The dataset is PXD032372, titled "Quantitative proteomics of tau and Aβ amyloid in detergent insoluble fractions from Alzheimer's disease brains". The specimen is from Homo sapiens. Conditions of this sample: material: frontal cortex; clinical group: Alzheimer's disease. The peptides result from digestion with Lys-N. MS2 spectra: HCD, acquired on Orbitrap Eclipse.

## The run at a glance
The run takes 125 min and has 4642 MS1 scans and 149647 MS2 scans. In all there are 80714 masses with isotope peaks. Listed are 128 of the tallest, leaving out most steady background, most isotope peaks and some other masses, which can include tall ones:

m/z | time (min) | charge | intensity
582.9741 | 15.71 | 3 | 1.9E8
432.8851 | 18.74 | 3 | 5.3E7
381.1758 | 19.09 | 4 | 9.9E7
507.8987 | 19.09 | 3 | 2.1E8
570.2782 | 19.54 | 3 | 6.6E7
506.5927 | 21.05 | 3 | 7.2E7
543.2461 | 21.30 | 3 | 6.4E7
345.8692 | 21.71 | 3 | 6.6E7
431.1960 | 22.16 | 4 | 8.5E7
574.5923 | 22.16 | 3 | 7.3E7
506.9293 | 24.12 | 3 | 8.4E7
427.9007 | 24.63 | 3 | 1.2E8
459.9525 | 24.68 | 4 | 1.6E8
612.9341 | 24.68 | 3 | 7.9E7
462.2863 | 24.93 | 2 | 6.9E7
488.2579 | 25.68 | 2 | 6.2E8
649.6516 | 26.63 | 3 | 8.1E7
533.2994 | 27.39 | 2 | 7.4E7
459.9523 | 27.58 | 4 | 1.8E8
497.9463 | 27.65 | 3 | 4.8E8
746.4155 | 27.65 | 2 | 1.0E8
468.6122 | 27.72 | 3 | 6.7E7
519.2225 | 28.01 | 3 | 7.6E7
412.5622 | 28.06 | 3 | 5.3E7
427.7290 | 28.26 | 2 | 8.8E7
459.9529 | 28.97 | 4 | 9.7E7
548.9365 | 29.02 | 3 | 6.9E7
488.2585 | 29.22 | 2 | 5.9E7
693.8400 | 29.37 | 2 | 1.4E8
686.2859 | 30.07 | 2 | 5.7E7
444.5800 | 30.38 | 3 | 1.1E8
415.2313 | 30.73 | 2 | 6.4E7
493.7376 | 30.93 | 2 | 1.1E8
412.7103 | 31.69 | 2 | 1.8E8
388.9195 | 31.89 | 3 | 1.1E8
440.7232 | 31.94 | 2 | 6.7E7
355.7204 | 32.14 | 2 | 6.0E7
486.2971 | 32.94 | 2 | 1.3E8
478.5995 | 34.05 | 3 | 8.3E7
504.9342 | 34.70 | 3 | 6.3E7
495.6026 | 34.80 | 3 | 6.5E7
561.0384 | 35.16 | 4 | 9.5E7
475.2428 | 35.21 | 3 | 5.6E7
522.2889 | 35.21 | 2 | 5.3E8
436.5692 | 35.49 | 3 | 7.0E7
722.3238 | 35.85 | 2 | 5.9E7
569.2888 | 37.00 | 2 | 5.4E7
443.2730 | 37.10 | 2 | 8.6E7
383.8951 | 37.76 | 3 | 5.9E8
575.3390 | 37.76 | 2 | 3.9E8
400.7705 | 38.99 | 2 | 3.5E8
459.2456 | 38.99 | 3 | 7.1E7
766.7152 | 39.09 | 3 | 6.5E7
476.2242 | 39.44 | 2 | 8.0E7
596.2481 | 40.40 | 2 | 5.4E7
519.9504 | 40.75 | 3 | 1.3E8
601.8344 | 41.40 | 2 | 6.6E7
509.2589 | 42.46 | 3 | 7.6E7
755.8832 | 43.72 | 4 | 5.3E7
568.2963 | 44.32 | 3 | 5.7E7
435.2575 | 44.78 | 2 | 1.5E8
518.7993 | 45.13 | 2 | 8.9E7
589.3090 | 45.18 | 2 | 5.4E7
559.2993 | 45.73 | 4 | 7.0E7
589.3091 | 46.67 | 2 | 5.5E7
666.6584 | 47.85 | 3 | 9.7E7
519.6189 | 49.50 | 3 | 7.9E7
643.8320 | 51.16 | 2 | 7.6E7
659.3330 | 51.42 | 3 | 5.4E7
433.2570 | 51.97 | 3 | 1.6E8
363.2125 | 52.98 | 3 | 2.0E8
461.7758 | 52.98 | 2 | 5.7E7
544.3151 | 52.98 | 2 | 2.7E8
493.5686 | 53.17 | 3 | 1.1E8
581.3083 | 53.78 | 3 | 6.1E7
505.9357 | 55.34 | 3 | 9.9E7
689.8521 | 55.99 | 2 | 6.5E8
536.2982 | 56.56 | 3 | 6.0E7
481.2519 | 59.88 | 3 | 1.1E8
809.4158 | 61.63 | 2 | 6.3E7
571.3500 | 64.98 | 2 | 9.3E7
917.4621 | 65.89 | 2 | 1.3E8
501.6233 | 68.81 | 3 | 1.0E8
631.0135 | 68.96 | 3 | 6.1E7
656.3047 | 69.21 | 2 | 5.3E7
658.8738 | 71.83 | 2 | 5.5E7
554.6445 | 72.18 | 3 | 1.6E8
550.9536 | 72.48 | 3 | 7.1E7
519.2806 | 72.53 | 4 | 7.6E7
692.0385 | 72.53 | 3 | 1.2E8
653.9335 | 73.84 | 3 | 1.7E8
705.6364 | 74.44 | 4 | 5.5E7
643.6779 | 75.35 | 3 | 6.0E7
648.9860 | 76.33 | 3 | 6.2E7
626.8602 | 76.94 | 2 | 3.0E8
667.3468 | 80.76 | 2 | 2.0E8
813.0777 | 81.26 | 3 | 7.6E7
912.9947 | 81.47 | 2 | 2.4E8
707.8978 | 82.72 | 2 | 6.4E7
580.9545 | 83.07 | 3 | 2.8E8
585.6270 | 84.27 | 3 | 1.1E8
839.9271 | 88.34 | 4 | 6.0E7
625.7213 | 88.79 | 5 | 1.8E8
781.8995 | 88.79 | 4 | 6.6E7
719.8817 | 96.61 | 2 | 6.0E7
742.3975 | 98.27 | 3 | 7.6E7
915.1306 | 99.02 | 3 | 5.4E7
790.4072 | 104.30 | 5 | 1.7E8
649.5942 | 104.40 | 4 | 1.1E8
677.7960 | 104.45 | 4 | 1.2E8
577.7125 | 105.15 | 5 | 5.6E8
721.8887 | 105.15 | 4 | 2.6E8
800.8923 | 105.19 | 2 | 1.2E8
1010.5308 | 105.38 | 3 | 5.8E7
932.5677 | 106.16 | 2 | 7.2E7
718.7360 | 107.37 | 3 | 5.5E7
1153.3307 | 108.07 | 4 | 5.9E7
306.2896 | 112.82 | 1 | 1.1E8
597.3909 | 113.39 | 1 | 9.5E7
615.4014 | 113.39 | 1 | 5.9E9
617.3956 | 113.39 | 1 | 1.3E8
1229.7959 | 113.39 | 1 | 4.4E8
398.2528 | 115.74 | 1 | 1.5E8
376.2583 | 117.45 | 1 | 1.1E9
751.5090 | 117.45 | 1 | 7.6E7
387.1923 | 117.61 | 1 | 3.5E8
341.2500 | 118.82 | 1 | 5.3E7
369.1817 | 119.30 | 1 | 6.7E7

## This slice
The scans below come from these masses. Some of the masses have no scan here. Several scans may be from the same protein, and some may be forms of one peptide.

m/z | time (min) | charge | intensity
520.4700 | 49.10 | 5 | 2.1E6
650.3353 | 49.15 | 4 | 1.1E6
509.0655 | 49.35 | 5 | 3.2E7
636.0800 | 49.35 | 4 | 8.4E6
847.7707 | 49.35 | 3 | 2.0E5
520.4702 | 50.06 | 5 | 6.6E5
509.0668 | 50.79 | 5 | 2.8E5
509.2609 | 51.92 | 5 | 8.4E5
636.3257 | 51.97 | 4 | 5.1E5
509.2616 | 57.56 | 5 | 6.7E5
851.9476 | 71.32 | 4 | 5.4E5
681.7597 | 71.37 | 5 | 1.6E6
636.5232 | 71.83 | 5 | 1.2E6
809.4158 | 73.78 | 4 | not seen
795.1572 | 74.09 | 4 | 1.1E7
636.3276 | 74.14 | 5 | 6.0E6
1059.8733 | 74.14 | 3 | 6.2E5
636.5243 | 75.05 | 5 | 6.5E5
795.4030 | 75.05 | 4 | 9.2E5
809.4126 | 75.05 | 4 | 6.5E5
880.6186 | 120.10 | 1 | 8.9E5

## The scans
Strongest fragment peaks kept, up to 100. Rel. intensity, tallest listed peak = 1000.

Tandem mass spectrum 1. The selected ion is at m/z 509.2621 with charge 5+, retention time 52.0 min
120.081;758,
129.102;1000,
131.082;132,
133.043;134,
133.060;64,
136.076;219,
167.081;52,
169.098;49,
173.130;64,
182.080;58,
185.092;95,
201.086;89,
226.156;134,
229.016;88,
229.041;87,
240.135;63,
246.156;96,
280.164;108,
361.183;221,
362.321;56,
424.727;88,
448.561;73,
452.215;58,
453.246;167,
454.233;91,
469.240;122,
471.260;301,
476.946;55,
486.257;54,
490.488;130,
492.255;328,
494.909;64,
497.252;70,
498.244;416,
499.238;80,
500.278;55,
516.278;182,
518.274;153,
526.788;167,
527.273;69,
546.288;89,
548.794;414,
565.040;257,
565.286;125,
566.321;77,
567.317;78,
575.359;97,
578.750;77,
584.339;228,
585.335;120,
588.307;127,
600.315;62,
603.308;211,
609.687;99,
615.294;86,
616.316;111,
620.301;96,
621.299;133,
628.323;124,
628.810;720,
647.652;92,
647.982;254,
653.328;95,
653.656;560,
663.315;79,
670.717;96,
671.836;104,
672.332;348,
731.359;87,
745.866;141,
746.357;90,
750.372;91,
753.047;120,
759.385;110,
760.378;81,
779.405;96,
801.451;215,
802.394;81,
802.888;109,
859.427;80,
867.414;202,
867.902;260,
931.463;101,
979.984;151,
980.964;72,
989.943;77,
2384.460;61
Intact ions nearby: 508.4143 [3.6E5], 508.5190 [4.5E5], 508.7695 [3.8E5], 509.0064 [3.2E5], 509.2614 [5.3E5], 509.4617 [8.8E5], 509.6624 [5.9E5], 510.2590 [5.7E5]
Assignment: KSAPSIPKENFSC(+57.02)LTRLDHN(+0.98)RA
Confidence in the match: 98%
Lower-ranked matches: -
Fragment matches:
120.08 → immonium F
133.04 → immonium C(cam)
167.08 → internal-PS-18
169.10 → internal-AP
185.09 → internal-PS
226.16 → internal-PK
246.16 → y2
361.18 → y3
448.56 → y11^3
453.25 → b5-18
454.23 → b5-17
469.24 → internal-PKEN
471.26 → b5
492.26 → y8^2
498.24 → y4
518.27 → b10-17^2
526.79 → b10^2
548.79 → y9^2
566.32 → b6-18
567.32 → b6-17
584.34 → b6
600.32 → b11^2
620.30 → y10-17^2
621.30 → y15^3
628.81 → y10^2
653.66 → y16^3
663.32 → y11-18^2
672.33 → y11^2
745.87 → y12^2
802.89 → y13^2
867.41 → y14^2
931.46 → y15^2
979.98 → y16^2

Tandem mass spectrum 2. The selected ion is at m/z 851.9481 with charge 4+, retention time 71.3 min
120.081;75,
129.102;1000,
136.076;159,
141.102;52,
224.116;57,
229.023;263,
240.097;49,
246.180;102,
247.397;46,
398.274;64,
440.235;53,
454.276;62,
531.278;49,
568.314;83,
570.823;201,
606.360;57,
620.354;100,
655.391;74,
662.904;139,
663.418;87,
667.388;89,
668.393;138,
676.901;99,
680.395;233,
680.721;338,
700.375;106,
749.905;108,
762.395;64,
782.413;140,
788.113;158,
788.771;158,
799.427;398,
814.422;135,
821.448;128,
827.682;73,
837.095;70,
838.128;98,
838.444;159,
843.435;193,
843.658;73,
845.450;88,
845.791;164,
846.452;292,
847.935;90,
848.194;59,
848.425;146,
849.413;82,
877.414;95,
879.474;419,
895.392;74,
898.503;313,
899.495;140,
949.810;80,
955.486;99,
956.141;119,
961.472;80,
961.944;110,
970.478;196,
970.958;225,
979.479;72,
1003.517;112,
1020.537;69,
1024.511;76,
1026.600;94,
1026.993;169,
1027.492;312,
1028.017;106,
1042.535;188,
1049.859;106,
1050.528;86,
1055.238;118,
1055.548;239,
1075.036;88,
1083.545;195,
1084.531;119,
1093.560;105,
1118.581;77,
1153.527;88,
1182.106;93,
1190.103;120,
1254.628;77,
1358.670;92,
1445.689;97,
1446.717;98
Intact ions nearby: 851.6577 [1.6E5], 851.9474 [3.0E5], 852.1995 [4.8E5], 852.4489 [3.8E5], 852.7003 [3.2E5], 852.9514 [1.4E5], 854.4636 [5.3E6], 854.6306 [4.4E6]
Assignment: KLGVTANDVKNVIIWGNHSSTQYPDVNHAKV
Confidence in the match: 99%
Lower-ranked matches: -
Fragment matches:
136.08 → immonium Y
141.10 → b3-18^2
246.18 → y2
398.27 → b4
440.24 → y8^2
454.28 → y4
568.31 → y5
570.82 → b11^2
620.35 → b12^2
667.39 → y6
668.39 → b13-17^2
676.90 → b13^2
782.41 → y7
799.43 → b8
877.41 → y16^2
879.47 → y8
898.50 → b9
961.94 → y17-17^2
1024.51 → y9-18
1026.60 → b10
1026.99 → y18^2
1027.49 → y18^2+i
1042.54 → y9
1075.04 → y19-17^2
1083.55 → y19^2
1182.11 → b22^2
1190.10 → y21^2
1254.63 → y11-17
1358.67 → y12
1445.69 → y13

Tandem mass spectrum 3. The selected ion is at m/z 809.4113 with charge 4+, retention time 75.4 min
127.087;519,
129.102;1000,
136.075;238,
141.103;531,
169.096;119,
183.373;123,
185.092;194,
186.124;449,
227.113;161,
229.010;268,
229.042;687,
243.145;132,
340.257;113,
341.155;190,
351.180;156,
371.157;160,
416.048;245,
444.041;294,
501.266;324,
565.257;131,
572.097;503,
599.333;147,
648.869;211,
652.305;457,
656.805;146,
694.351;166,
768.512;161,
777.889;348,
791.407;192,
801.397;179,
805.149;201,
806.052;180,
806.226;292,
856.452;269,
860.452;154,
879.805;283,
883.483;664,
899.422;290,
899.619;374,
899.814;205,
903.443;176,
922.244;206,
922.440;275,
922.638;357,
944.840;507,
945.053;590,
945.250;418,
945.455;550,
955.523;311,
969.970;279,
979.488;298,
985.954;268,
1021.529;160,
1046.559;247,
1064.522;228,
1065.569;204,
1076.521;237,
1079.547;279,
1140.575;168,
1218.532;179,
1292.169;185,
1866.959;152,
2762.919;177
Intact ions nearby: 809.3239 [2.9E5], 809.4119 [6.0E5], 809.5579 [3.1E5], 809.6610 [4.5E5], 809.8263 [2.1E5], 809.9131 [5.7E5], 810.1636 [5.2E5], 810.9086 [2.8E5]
Assignment: (+57.02)-KLGVTANDVKNVIIWGNHSSTQYPDVNHA
Confidence in the match: 25%
Lower-ranked matches: K(+57.02)LGVTANDVKNVIIWGNHSSTQYPDVNHA 10%; KLGVTAND(+57.02)VKNVIIWGNHSSTQYPDVNHA 5%
Fragment matches for the first candidate:
136.08 → immonium Y
141.10 → b2-18^2
186.12 → b1
227.11 → y2
341.16 → y3
351.18 → internal-VNH
599.33 → b11^2
648.87 → b12^2
652.31 → y6
805.15 → parent-17^4
856.45 → b8
955.52 → b9
969.97 → y17^2
979.49 → y27^3
1076.52 → y19^2
1140.58 → y20^2
1218.53 → y11
1292.17 → b23^2

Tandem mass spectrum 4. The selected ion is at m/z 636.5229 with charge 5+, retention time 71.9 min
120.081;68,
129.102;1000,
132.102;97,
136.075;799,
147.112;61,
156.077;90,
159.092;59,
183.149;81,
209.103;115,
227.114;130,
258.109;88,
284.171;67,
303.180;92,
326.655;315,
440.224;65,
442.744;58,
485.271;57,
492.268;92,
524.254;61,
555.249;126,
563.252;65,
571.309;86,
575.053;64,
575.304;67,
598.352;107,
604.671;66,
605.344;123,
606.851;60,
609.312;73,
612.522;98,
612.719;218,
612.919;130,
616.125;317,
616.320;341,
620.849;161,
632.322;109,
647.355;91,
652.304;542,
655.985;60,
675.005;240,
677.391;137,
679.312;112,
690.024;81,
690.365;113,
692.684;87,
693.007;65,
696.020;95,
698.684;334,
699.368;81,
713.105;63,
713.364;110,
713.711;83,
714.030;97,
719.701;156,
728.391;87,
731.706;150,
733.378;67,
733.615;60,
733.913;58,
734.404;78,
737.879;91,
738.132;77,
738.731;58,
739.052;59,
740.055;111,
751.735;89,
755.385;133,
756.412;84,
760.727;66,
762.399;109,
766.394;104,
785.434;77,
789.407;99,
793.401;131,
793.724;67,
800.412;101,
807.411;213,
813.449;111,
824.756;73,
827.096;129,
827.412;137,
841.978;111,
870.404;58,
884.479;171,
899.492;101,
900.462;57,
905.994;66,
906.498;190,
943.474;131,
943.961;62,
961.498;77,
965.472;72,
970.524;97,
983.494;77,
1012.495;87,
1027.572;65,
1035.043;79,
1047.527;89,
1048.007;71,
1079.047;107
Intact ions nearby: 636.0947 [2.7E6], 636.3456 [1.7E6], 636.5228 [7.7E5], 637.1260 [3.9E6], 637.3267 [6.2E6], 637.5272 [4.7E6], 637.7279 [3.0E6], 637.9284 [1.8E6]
Assignment: KLGVTAN(+0.98)DVKNVIIWGNHSSTQYPDVNHA
Confidence in the match: 80%
Lower-ranked matches: -
Fragment matches:
136.08 → immonium Y
159.09 → immonium W
209.10 → y2-18
227.11 → y2
326.66 → y6^2
440.22 → y4
555.25 → y5
563.25 → internal-PDVNH
571.31 → b11^2
620.85 → b12^2
652.30 → y6
677.39 → b13^2
793.72 → y21^3
800.41 → b8
870.40 → y23^3
899.49 → b9
1027.57 → b10

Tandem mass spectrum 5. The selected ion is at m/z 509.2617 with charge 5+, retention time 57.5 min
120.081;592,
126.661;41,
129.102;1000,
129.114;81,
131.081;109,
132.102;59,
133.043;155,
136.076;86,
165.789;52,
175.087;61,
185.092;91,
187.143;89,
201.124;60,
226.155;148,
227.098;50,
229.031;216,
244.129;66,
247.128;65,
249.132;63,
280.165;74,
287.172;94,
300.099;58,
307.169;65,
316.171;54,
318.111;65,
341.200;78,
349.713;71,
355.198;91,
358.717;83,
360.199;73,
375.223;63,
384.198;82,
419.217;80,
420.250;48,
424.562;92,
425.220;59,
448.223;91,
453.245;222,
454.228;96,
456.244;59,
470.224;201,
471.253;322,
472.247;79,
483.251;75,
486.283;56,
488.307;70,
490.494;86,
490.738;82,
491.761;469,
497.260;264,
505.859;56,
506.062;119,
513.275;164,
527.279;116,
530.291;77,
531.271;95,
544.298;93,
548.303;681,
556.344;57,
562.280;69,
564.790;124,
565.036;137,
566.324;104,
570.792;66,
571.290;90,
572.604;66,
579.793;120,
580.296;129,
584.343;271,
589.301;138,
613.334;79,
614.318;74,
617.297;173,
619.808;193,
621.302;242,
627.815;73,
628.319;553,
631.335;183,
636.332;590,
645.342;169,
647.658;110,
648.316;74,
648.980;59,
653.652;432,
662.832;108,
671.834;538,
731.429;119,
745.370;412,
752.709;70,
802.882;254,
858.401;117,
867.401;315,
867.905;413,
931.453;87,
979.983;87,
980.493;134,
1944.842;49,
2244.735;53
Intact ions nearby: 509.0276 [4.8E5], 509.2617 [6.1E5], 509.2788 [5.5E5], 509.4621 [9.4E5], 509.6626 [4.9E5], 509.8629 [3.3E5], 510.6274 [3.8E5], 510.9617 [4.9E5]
Same precursor as scan 1, but 6 min later. A modification may sit on another residue here, which would move the fragments between the two sites. Recurring here: that scan's b5, b6, y13^2, y14^2, y15^2, y15^3, y16^2 and y16^3.
Assignment: KSAPSIPKEN(+0.98)FSC(+57.02)LTRLDHNRA
Confidence in the match: 99%
Lower-ranked matches: -
Fragment matches:
120.08 → immonium F
129.11 → immonium R
133.04 → immonium C(cam)
185.09 → internal-PS
201.12 → internal-SI
226.16 → internal-PK
249.13 → y4^2
287.17 → b3
341.20 → b7^2
355.20 → internal-PKE
360.20 → y3
419.22 → y10^3
448.22 → y11^3
453.25 → b5-18
454.23 → b5-17
470.22 → internal-PKEN(+0.98)
471.25 → b5
483.25 → y8-17^2
491.76 → y8^2
497.26 → y4
505.86 → parent-17^5
506.06 → parent-17^5+i
527.28 → b10^2
531.27 → internal-C(+57.02)LTR
548.30 → y9^2
556.34 → a6
566.32 → b6-18
584.34 → b6
619.81 → y10-17^2
621.30 → y15^3
628.32 → y10^2
653.65 → y16^3
662.83 → y11-18^2
671.83 → y11^2
745.37 → y12^2
752.71 → y19^3
802.88 → y13^2
858.40 → y14-18^2
867.40 → y14^2
867.91 → y14^2+i
931.45 → y15^2
979.98 → y16^2
980.49 → y16^2+i

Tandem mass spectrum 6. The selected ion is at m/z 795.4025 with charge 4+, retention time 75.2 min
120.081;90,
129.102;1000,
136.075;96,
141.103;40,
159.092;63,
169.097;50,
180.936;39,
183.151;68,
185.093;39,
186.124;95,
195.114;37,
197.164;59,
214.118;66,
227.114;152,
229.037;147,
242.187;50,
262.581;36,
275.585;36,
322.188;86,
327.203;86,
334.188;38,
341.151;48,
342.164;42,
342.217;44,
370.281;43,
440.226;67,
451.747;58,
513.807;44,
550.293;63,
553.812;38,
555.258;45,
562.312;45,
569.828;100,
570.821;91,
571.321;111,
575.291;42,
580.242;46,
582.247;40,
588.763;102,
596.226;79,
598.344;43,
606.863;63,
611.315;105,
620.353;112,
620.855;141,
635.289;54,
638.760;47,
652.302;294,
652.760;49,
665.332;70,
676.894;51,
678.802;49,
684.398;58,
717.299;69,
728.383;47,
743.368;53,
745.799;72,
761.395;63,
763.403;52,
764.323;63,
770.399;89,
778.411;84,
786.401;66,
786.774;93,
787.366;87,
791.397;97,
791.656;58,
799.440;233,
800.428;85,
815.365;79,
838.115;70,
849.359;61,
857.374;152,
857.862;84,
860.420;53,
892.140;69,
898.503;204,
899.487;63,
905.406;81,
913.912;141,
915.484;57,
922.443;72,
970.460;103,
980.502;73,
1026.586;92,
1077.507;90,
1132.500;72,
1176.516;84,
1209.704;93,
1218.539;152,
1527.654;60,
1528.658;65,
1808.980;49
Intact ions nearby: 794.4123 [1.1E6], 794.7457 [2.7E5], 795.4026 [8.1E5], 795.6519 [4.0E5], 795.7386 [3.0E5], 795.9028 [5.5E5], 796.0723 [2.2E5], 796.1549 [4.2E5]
Compared with scan 2, this peptide measures about 226.18 Da lighter. The peaks in common include that scan's b8, b9, b10, b11^2, b12^2 and b13^2. Shifted by that mass, divided by the ion's charge: scan 2's y16^2 to 764.32 (y14^2 here), y18^2 to 913.91 (y16^2 here), y19^2 to 970.46 (y17^2 here).
Assignment: KLGVTANDVKNVIIWGN(+0.98)HSSTQYPDVNHA
Confidence in the match: 85%
Lower-ranked matches: KLGVTANDVKNVIIWGNHSSTQ(+0.98)YPDVNHA 10%
Fragment matches for the first candidate:
136.08 → immonium Y
141.10 → b3-18^2
159.09 → immonium W
227.11 → y2
242.19 → b2
327.20 → internal-NVI
334.19 → b7-17^2
341.15 → y3
440.23 → y4
513.81 → b10^2
555.26 → y5
562.31 → b11-17^2
570.82 → b11^2
571.32 → b11^2+i
620.35 → b12^2
620.86 → b12^2+i
635.29 → y6-17
652.30 → y6
676.89 → b13^2
684.40 → b7
764.32 → y14^2
799.44 → b8
815.37 → y7
857.37 → y15^2
898.50 → b9
905.41 → y16-17^2
913.91 → y16^2
970.46 → y17^2
1026.59 → b10
1218.54 → y11
1527.65 → y14
1528.66 → y14+i

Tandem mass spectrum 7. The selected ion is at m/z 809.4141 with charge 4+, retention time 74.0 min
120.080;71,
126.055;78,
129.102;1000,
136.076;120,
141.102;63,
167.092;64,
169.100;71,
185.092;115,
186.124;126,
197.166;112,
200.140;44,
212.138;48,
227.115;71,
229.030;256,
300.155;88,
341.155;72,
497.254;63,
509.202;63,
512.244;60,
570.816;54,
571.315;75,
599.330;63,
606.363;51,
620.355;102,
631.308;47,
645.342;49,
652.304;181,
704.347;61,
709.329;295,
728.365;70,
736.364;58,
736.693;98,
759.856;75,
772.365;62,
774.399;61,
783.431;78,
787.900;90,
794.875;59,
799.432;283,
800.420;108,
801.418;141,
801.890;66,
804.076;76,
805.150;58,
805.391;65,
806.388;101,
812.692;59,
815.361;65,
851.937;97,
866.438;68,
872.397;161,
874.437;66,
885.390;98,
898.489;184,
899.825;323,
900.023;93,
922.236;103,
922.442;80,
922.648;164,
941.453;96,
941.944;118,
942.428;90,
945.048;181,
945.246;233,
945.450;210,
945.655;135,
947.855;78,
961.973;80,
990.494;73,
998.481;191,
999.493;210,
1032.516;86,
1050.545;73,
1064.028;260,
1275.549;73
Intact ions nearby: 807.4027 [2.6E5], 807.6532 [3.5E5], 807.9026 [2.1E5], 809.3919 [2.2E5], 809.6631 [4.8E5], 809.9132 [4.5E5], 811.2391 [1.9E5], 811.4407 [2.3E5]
Assignment: KLGVTANDVKNVIIWGNHSSTQYPD(+57.02)VNHA
Confidence in the match: 30%
Lower-ranked matches: -
Fragment matches:
136.08 → immonium Y
141.10 → b3-18^2
227.12 → y2
341.16 → y3
570.82 → b11^2
571.32 → b11^2+i
620.36 → b12^2
709.33 → y6
799.43 → b8
805.15 → parent-17^4
872.40 → y7
885.39 → y15^2
898.49 → b9
941.94 → y16^2
998.48 → y17^2
1275.55 → y11

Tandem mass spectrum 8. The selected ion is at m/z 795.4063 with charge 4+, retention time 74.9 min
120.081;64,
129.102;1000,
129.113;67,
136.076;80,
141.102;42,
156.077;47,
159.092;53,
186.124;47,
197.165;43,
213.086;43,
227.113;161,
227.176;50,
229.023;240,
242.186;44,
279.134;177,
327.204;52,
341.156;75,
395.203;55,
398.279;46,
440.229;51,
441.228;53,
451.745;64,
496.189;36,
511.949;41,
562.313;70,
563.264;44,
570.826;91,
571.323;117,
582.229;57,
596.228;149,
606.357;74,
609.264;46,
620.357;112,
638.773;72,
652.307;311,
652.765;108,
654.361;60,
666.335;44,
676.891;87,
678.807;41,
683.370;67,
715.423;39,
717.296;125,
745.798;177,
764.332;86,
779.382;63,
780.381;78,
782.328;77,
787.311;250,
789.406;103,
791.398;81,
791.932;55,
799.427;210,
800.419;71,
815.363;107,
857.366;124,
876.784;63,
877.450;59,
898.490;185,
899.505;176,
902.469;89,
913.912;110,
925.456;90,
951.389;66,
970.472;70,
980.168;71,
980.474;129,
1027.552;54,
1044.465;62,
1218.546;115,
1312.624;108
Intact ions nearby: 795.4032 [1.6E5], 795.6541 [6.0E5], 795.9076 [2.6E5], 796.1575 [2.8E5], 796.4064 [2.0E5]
The same precursor as scan 6 and at about the same time. Recurring here: that scan's y3, y4, y6, y7, y11, y14^2, y15^2 and y16^2.
Assignment: KLGVTANDVKNVIIWGN(+0.98)HSSTQYPDVNHA
Confidence in the match: 90%
Lower-ranked matches: -
Fragment matches:
136.08 → immonium Y
141.10 → b3-18^2
159.09 → immonium W
227.11 → y2
242.19 → b2
327.20 → internal-NVI
341.16 → y3
398.28 → b4
440.23 → y4
562.31 → b11-17^2
570.83 → b11^2
571.32 → b11^2+i
620.36 → b12^2
652.31 → y6
654.36 → b18^3
676.89 → b13^2
683.37 → b19^3
764.33 → y14^2
799.43 → b8
815.36 → y7
857.37 → y15^2
898.49 → b9
913.91 → y16^2
1044.47 → y9
1218.55 → y11

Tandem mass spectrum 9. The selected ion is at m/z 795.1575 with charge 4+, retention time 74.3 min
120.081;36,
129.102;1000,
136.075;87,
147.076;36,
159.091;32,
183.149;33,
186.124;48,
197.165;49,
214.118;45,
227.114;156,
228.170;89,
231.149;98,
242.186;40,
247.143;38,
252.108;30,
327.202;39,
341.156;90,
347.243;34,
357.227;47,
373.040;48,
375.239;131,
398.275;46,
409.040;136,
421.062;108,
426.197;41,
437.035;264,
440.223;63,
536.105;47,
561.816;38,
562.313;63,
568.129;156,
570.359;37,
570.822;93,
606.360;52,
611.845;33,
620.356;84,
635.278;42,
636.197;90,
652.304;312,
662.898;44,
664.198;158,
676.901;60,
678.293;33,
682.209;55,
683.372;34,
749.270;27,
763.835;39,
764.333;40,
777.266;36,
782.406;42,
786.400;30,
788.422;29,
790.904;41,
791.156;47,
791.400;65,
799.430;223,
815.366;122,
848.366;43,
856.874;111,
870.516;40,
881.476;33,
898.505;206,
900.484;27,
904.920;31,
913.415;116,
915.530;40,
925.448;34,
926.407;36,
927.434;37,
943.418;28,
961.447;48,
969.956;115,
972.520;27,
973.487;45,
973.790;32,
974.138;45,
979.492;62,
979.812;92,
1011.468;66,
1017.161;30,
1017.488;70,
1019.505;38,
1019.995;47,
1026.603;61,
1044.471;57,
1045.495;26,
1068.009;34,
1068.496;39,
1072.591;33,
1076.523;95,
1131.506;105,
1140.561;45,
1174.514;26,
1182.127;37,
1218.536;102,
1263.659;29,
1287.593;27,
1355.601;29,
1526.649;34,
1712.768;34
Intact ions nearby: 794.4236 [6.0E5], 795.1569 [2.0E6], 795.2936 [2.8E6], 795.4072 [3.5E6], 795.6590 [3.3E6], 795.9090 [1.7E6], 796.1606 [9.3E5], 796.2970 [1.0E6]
Relative to scan 6, this peptide measures about 0.98 Da lighter. Shared peaks include that scan's b12^2, b13^2, y2, y3, y4, y6, y7 and y11. Moved by the same mass, divided by the ion's charge: that scan's y14 to 1526.65, y14^2 to 763.84, y15^2 to 856.87, y16^2 to 913.42, y17^2 to 969.96.
Assignment: KLGVTANDVKNVIIWGNHSSTQYPDVNHA
Confidence in the match: 99%
Lower-ranked matches: -
Fragment matches:
136.08 → immonium Y
159.09 → immonium W
186.12 → internal-NV-28
214.12 → internal-NV
227.11 → y2
228.17 → internal-VK
242.19 → b2
252.11 → internal-NH
327.20 → internal-NVI
341.16 → y3
398.28 → b4
426.20 → internal-PDVN
440.22 → y4
561.82 → b11-18^2
562.31 → b11-17^2
570.36 → b6
570.82 → b11^2
611.85 → b12-17^2
620.36 → b12^2
635.28 → y6-17
652.30 → y6
676.90 → b13^2
678.29 → y12^2
763.84 → y14^2
764.33 → y14^2+i
782.41 → b8-17
788.42 → b22^3
790.90 → parent-17^4
791.16 → parent-17^4+i
791.40 → parent-17^4+2i
799.43 → b8
815.37 → y7
848.37 → y15-17^2
856.87 → y15^2
881.48 → b9-17
898.51 → b9
913.42 → y16^2
926.41 → y8-17
943.42 → y8
961.45 → y17-17^2
969.96 → y17^2
979.49 → y27^3
1017.16 → y28^3
1017.49 → y28^3+i
1019.51 → y18^2
1026.60 → b10
1044.47 → y9
1068.01 → y19-17^2
1076.52 → y19^2
1131.51 → y10
1140.56 → y20^2
1182.13 → b22^2
1218.54 → y11
1263.66 → b23^2
1355.60 → y12
1526.65 → y14

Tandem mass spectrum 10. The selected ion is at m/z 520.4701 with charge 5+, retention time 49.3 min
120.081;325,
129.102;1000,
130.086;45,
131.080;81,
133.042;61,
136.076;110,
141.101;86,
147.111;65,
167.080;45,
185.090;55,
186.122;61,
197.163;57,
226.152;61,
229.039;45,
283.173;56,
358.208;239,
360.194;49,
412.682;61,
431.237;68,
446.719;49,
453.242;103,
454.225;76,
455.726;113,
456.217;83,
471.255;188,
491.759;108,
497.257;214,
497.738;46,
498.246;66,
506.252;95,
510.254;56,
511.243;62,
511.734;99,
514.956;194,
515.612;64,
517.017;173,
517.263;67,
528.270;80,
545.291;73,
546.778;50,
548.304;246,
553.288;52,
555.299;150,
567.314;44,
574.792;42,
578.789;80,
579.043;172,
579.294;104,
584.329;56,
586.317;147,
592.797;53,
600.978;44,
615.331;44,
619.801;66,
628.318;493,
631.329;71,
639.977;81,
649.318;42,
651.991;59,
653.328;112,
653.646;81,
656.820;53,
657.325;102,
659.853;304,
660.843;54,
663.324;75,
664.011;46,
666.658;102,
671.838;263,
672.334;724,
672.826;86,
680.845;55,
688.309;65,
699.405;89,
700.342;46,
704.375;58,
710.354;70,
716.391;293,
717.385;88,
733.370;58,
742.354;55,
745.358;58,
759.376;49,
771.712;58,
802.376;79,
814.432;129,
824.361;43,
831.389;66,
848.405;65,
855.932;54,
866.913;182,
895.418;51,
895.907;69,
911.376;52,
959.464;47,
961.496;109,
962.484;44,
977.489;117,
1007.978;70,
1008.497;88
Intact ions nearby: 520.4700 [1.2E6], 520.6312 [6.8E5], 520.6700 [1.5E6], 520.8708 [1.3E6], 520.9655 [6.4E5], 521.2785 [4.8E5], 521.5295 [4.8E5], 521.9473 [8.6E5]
Assignment: KSAPSIPK(+57.02)ENFSC(+57.02)LTRLDHNRA
Confidence in the match: 50%
Lower-ranked matches: KSAPSIPKE(+57.02)NFSC(+57.02)LTRLDHNRA 25%
Fragment matches for the first candidate:
120.08 → immonium F
133.04 → immonium C(cam)
360.19 → y3
453.24 → b5-18
454.23 → b5-17
471.26 → b5
491.76 → y8^2
497.26 → y4
546.78 → b10-17^2
548.30 → y9^2
555.30 → b10^2
567.31 → b6-17
584.33 → b6
619.80 → y10-17^2
628.32 → y10^2
639.98 → y15^3
663.32 → y11-17^2
671.84 → y11^2
672.33 → y16^3
745.36 → y12^2
802.38 → y13^2
866.91 → y14^2
959.46 → y15^2
1007.98 → y16^2

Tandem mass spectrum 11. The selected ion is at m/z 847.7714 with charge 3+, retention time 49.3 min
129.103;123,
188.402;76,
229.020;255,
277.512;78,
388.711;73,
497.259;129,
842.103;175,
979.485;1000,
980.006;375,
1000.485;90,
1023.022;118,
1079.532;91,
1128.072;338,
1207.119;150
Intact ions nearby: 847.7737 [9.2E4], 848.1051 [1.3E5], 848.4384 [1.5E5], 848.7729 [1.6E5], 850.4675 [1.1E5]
Assignment: KSAPSIPKENFSC(+57.02)LTRLDHNRA
Confidence in the match: 60%
Lower-ranked matches: -
Fragment matches:
497.26 → y4
842.10 → parent-17^3
979.49 → y16^2
1023.02 → b18^2
1079.53 → y18^2
1128.07 → y19^2
1207.12 → y21^2

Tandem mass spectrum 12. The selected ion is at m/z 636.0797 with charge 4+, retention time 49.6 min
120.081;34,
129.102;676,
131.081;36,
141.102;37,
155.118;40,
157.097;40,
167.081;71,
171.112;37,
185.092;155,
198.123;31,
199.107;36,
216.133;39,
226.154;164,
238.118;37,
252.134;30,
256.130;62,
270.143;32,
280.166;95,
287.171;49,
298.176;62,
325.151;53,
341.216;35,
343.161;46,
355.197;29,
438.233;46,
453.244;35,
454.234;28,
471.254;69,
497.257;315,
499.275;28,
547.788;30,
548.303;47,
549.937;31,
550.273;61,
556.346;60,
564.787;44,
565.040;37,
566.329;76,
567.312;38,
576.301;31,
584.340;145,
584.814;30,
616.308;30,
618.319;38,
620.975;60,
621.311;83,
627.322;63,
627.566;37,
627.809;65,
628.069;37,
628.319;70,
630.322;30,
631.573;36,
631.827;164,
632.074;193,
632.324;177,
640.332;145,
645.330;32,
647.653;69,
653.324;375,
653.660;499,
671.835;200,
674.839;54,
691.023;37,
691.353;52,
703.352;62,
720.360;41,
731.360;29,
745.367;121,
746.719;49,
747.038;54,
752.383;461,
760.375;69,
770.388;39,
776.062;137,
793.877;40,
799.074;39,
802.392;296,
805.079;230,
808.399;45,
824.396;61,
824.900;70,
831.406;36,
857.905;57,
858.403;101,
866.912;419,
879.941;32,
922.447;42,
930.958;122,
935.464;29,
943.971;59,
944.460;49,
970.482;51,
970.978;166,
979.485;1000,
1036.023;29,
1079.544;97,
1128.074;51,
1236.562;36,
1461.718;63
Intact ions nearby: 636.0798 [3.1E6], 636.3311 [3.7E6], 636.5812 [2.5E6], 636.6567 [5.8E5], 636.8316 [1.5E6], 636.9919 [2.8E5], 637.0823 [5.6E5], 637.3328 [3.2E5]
Against scan 5, this peptide measures about 0.98 Da lighter. Shared peaks include scan 5's b3, b5, b6, y4, y9^2, y10^2, y11^2 and y12^2. Shifted by that mass, divided by the ion's charge: that scan's y13^2 to 802.39, y14^2 to 866.91, y15^2 to 930.96, y15^3 to 620.98, y16^2 to 979.49.
Assignment: KSAPSIPKENFSC(+57.02)LTRLDHNRA
Confidence in the match: 99%
Lower-ranked matches: -
Fragment matches:
120.08 → immonium F
157.10 → internal-PS-28
167.08 → internal-PS-18
185.09 → internal-PS
198.12 → b2-18
199.11 → b2-17
216.13 → b2
226.15 → internal-PK
238.12 → internal-SAP-18
256.13 → internal-SAP
270.14 → b3-17
280.17 → internal-PSI-18
287.17 → b3
298.18 → internal-PSI
343.16 → internal-SAPS
355.20 → internal-PKE
453.24 → b5-18
454.23 → b5-17
471.25 → b5
497.26 → y4
548.30 → y9^2
556.35 → a6
566.33 → b6-18
567.31 → b6-17
584.34 → b6
616.31 → internal-PKENF
620.98 → y15^3
621.31 → y15^3+i
628.32 → y10^2
631.57 → parent-18^4
631.83 → parent-17^4
632.07 → parent-17^4+i
632.32 → parent-17^4+2i
653.32 → y16^3
653.66 → y16^3+i
671.84 → y11^2
691.02 → y17^3
691.35 → y17^3+i
745.37 → y12^2
752.38 → y19^3
776.06 → y20^3
793.88 → y13-17^2
802.39 → y13^2
805.08 → y21^3
857.91 → y14-18^2
858.40 → y14-17^2
866.91 → y14^2
922.45 → y15-17^2
930.96 → y15^2
970.48 → y16-18^2
970.98 → y16-17^2
979.49 → y16^2
1036.02 → y17^2
1079.54 → y18^2
1128.07 → y19^2

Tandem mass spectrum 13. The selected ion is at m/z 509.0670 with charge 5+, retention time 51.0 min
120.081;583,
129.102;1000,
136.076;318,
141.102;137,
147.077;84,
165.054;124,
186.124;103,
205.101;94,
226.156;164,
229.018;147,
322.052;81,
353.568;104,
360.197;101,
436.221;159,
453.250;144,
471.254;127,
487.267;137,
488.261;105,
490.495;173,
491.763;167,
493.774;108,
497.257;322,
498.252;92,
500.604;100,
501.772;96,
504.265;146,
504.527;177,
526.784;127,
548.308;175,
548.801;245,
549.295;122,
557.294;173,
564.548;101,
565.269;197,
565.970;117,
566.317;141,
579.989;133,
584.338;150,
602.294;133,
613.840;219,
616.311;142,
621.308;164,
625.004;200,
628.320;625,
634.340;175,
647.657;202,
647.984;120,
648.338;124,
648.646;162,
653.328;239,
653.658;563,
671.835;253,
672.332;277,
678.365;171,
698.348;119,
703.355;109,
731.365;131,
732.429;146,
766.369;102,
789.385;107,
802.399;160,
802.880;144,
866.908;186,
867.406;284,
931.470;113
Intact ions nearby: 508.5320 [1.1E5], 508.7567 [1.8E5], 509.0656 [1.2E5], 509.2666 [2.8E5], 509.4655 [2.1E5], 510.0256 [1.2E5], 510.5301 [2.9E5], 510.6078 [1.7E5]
Same neutral mass as scan 12, at another charge. Recurring here: scan 12's b6, y4, y9^2, y10^2, y11^2, y13^2, y14^2 and y16^3.
Assignment: KSAPSIPKENFSC(+57.02)LTRLDHNRA
Confidence in the match: 99%
Lower-ranked matches: -
Fragment matches:
120.08 → immonium F
360.20 → y3
453.25 → b5-18
471.25 → b5
491.76 → y8^2
497.26 → y4
526.78 → b10^2
548.31 → y9^2
584.34 → b6
616.31 → internal-PKENF
628.32 → y10^2
653.33 → y16^3
671.84 → y11^2
672.33 → y11^2+i
802.40 → y13^2
866.91 → y14^2
867.41 → y14^2+i

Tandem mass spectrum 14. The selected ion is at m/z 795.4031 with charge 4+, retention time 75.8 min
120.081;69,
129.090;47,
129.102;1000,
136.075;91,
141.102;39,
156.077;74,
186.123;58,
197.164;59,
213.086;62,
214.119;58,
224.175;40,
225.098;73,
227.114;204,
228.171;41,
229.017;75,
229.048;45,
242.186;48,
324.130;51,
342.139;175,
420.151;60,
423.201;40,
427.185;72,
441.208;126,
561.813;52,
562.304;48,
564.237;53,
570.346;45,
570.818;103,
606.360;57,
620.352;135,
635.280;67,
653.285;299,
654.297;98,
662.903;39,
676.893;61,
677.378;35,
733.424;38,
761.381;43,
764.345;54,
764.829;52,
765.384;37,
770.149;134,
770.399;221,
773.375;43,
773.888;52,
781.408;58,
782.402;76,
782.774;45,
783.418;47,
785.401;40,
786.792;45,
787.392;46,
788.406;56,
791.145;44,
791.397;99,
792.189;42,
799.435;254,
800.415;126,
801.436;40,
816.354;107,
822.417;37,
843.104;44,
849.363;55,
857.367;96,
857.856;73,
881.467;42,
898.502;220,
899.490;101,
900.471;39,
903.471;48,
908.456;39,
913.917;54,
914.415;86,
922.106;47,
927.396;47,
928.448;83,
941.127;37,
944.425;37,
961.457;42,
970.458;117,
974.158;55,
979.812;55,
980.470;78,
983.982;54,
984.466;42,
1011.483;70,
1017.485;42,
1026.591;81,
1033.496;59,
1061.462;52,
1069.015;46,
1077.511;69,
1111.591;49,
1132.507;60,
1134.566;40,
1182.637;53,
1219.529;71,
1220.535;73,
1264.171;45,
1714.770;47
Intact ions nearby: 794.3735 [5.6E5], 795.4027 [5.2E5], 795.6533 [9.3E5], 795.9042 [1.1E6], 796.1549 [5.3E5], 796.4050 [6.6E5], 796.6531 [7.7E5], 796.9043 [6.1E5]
The same precursor as scan 6. A modification may sit on another residue here, which would move the fragments between the two sites. Recurring here: scan 6's b10, b11^2, b12^2, b13^2, y2, y15^2, y16^2 and y17^2.
Assignment: KLGVTANDVKNVIIWGNHSSTQYPDVN(+0.98)HA
Confidence in the match: 99%
Lower-ranked matches: -
Fragment matches:
136.08 → immonium Y
141.10 → b3-18^2
224.18 → b2-18
227.11 → y2
242.19 → b2
324.13 → y3-18
342.14 → y3
423.20 → y4-18
427.19 → internal-PDVN(+0.98)
441.21 → y4
561.81 → b11-18^2
562.30 → b11-17^2
564.24 → internal-PDVN(+0.98)H
570.82 → b11^2
620.35 → b12^2
635.28 → y6-18
653.29 → y6
676.89 → b13^2
781.41 → b8-18
782.40 → b8-17
788.41 → b22^3
791.15 → parent-17^4
791.40 → parent-17^4+i
799.44 → b8
816.35 → y7
857.37 → y15^2
881.47 → b9-17
898.50 → b9
913.92 → y16^2
914.42 → y16^2+i
927.40 → y8-17
944.43 → y8
961.46 → y17-18^2
970.46 → y17^2
979.81 → y27^3
1011.48 → y18-17^2
1017.49 → y28^3
1026.59 → b10
1132.51 → y10
1219.53 → y11
1220.54 → y11+i

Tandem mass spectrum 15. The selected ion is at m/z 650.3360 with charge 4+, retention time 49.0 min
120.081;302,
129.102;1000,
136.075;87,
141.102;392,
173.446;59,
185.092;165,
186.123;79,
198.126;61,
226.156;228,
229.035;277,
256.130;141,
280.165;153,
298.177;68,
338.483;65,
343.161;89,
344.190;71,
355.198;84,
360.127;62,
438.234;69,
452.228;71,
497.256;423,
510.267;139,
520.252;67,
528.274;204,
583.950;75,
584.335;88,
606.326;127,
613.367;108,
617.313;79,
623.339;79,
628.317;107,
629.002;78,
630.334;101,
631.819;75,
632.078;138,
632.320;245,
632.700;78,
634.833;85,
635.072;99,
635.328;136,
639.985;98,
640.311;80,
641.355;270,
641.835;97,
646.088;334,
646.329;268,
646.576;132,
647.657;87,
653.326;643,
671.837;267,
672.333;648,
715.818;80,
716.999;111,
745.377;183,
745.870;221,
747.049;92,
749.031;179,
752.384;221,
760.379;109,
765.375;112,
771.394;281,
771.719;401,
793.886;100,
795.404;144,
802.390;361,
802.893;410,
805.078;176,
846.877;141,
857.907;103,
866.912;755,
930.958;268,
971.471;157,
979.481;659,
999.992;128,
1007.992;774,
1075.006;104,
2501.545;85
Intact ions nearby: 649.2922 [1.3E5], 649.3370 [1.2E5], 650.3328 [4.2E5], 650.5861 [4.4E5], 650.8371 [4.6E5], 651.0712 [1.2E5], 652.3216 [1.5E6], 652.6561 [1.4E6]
Assignment: K(+57.02)SAPSIPKENFSC(+57.02)LTRLDHNRA
Confidence in the match: 40%
Lower-ranked matches: (+57.02)-KSAPSIPKENFSC(+57.02)LTRLDHNRA 20%
Fragment matches for the first candidate:
120.08 → immonium F
256.13 → b2-17
280.17 → internal-PSI-18
298.18 → internal-PSI
343.16 → internal-SAPS
344.19 → b3
355.20 → internal-PKE
497.26 → y4
510.27 → b5-18
528.27 → b5
613.37 → a6
623.34 → b6-18
628.32 → y10^2
641.36 → b6
646.09 → parent-17^4
653.33 → y16^3
671.84 → y11^2
745.38 → y12^2
747.05 → b19^3
752.38 → y19^3
793.89 → y13-17^2
802.39 → y13^2
802.89 → y13^2+i
805.08 → y21^3
857.91 → y14-18^2
866.91 → y14^2
930.96 → y15^2
979.48 → y16^2

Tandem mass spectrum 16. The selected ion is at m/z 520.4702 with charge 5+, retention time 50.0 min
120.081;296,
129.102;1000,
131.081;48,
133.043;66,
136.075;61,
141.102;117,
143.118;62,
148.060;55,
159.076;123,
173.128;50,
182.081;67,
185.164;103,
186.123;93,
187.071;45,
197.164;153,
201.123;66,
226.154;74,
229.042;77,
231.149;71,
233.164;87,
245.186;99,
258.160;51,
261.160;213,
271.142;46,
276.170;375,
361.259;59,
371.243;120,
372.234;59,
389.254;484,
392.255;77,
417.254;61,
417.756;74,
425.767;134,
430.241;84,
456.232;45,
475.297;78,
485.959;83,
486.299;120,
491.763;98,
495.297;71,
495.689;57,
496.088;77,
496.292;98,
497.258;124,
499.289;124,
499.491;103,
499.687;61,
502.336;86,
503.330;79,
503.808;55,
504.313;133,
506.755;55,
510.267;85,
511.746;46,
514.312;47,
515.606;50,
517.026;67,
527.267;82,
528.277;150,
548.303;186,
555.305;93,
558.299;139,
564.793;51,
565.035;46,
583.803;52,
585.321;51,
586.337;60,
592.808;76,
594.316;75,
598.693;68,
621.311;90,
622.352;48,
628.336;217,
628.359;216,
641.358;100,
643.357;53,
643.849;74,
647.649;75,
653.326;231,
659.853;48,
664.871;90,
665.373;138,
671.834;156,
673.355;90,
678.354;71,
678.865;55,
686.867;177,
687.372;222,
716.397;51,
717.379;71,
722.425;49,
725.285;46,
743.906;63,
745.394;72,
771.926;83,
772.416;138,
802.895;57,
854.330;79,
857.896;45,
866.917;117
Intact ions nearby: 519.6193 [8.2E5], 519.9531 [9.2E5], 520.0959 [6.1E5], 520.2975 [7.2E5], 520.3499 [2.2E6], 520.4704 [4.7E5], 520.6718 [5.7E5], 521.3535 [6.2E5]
Assignment: (+57.02)-KSAPSIPKENFSC(+57.02)LTRLDHNRA
Confidence in the match: 25%
Lower-ranked matches: K(+57.02)SAPSIPKENFSC(+57.02)LTRLDHNRA 5%
Fragment matches for the first candidate:
120.08 → immonium F
133.04 → immonium C(cam)
186.12 → b1
491.76 → y8^2
497.26 → y4
510.27 → b5-18
528.28 → b5
548.30 → y9^2
555.31 → b10^2
641.36 → b6
653.33 → y16^3
671.83 → y11^2
857.90 → y14-18^2
866.92 → y14^2

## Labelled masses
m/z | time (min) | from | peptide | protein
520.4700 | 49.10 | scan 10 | KSAPSIPK(+57.02)ENFSC(+57.02)LTRLDHNRA (only a guess) | MDH1, if the peptide is right
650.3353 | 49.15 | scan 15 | K(+57.02)SAPSIPKENFSC(+57.02)LTRLDHNRA (only a guess) | MDH1, if the peptide is right
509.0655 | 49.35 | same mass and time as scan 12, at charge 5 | KSAPSIPKENFSC(+57.02)LTRLDHNRA | MDH1
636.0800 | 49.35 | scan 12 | KSAPSIPKENFSC(+57.02)LTRLDHNRA | MDH1
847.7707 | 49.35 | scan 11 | KSAPSIPKENFSC(+57.02)LTRLDHNRA (uncertain) | MDH1, if the peptide is right
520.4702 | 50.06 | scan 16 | (+57.02)-KSAPSIPKENFSC(+57.02)LTRLDHNRA (only a guess) | MDH1, if the peptide is right
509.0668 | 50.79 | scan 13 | KSAPSIPKENFSC(+57.02)LTRLDHNRA | MDH1
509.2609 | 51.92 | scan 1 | KSAPSIPKENFSC(+57.02)LTRLDHN(+0.98)RA | MDH1
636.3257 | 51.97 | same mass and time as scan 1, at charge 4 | KSAPSIPKENFSC(+57.02)LTRLDHN(+0.98)RA | MDH1
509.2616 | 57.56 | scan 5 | KSAPSIPKEN(+0.98)FSC(+57.02)LTRLDHNRA | MDH1
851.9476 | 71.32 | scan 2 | KLGVTANDVKNVIIWGNHSSTQYPDVNHAKV | MDH1
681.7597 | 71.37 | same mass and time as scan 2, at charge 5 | KLGVTANDVKNVIIWGNHSSTQYPDVNHAKV | MDH1
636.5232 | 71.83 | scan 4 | KLGVTAN(+0.98)DVKNVIIWGNHSSTQYPDVNHA (uncertain) | MDH1, if the peptide is right
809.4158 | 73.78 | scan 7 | KLGVTANDVKNVIIWGNHSSTQYPD(+57.02)VNHA (only a guess) | MDH1, if the peptide is right
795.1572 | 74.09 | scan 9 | KLGVTANDVKNVIIWGNHSSTQYPDVNHA | MDH1
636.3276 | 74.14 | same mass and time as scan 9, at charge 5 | KLGVTANDVKNVIIWGNHSSTQYPDVNHA | MDH1
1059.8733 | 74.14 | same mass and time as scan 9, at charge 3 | KLGVTANDVKNVIIWGNHSSTQYPDVNHA | MDH1
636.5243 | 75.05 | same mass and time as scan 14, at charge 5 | KLGVTANDVKNVIIWGNHSSTQYPDVN(+0.98)HA | MDH1
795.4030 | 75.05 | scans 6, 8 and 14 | KLGVTANDVKNVIIWGNHSSTQYPDVN(+0.98)HA | MDH1
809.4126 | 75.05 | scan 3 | (+57.02)-KLGVTANDVKNVIIWGNHSSTQYPDVNHA (only a guess) | MDH1, if the peptide is right
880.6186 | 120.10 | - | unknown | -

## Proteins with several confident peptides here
- Scans 1, 2, 5, 6, 8, 9, 12, 13 and 14: 3 peptides of Malate dehydrogenase, cytoplasmic (MDH1, P40925). These scans cover residues 142-163 and 170-200 of its 334 residues. Scans 3, 4, 7, 10, 11, 15 and 16 may belong here too.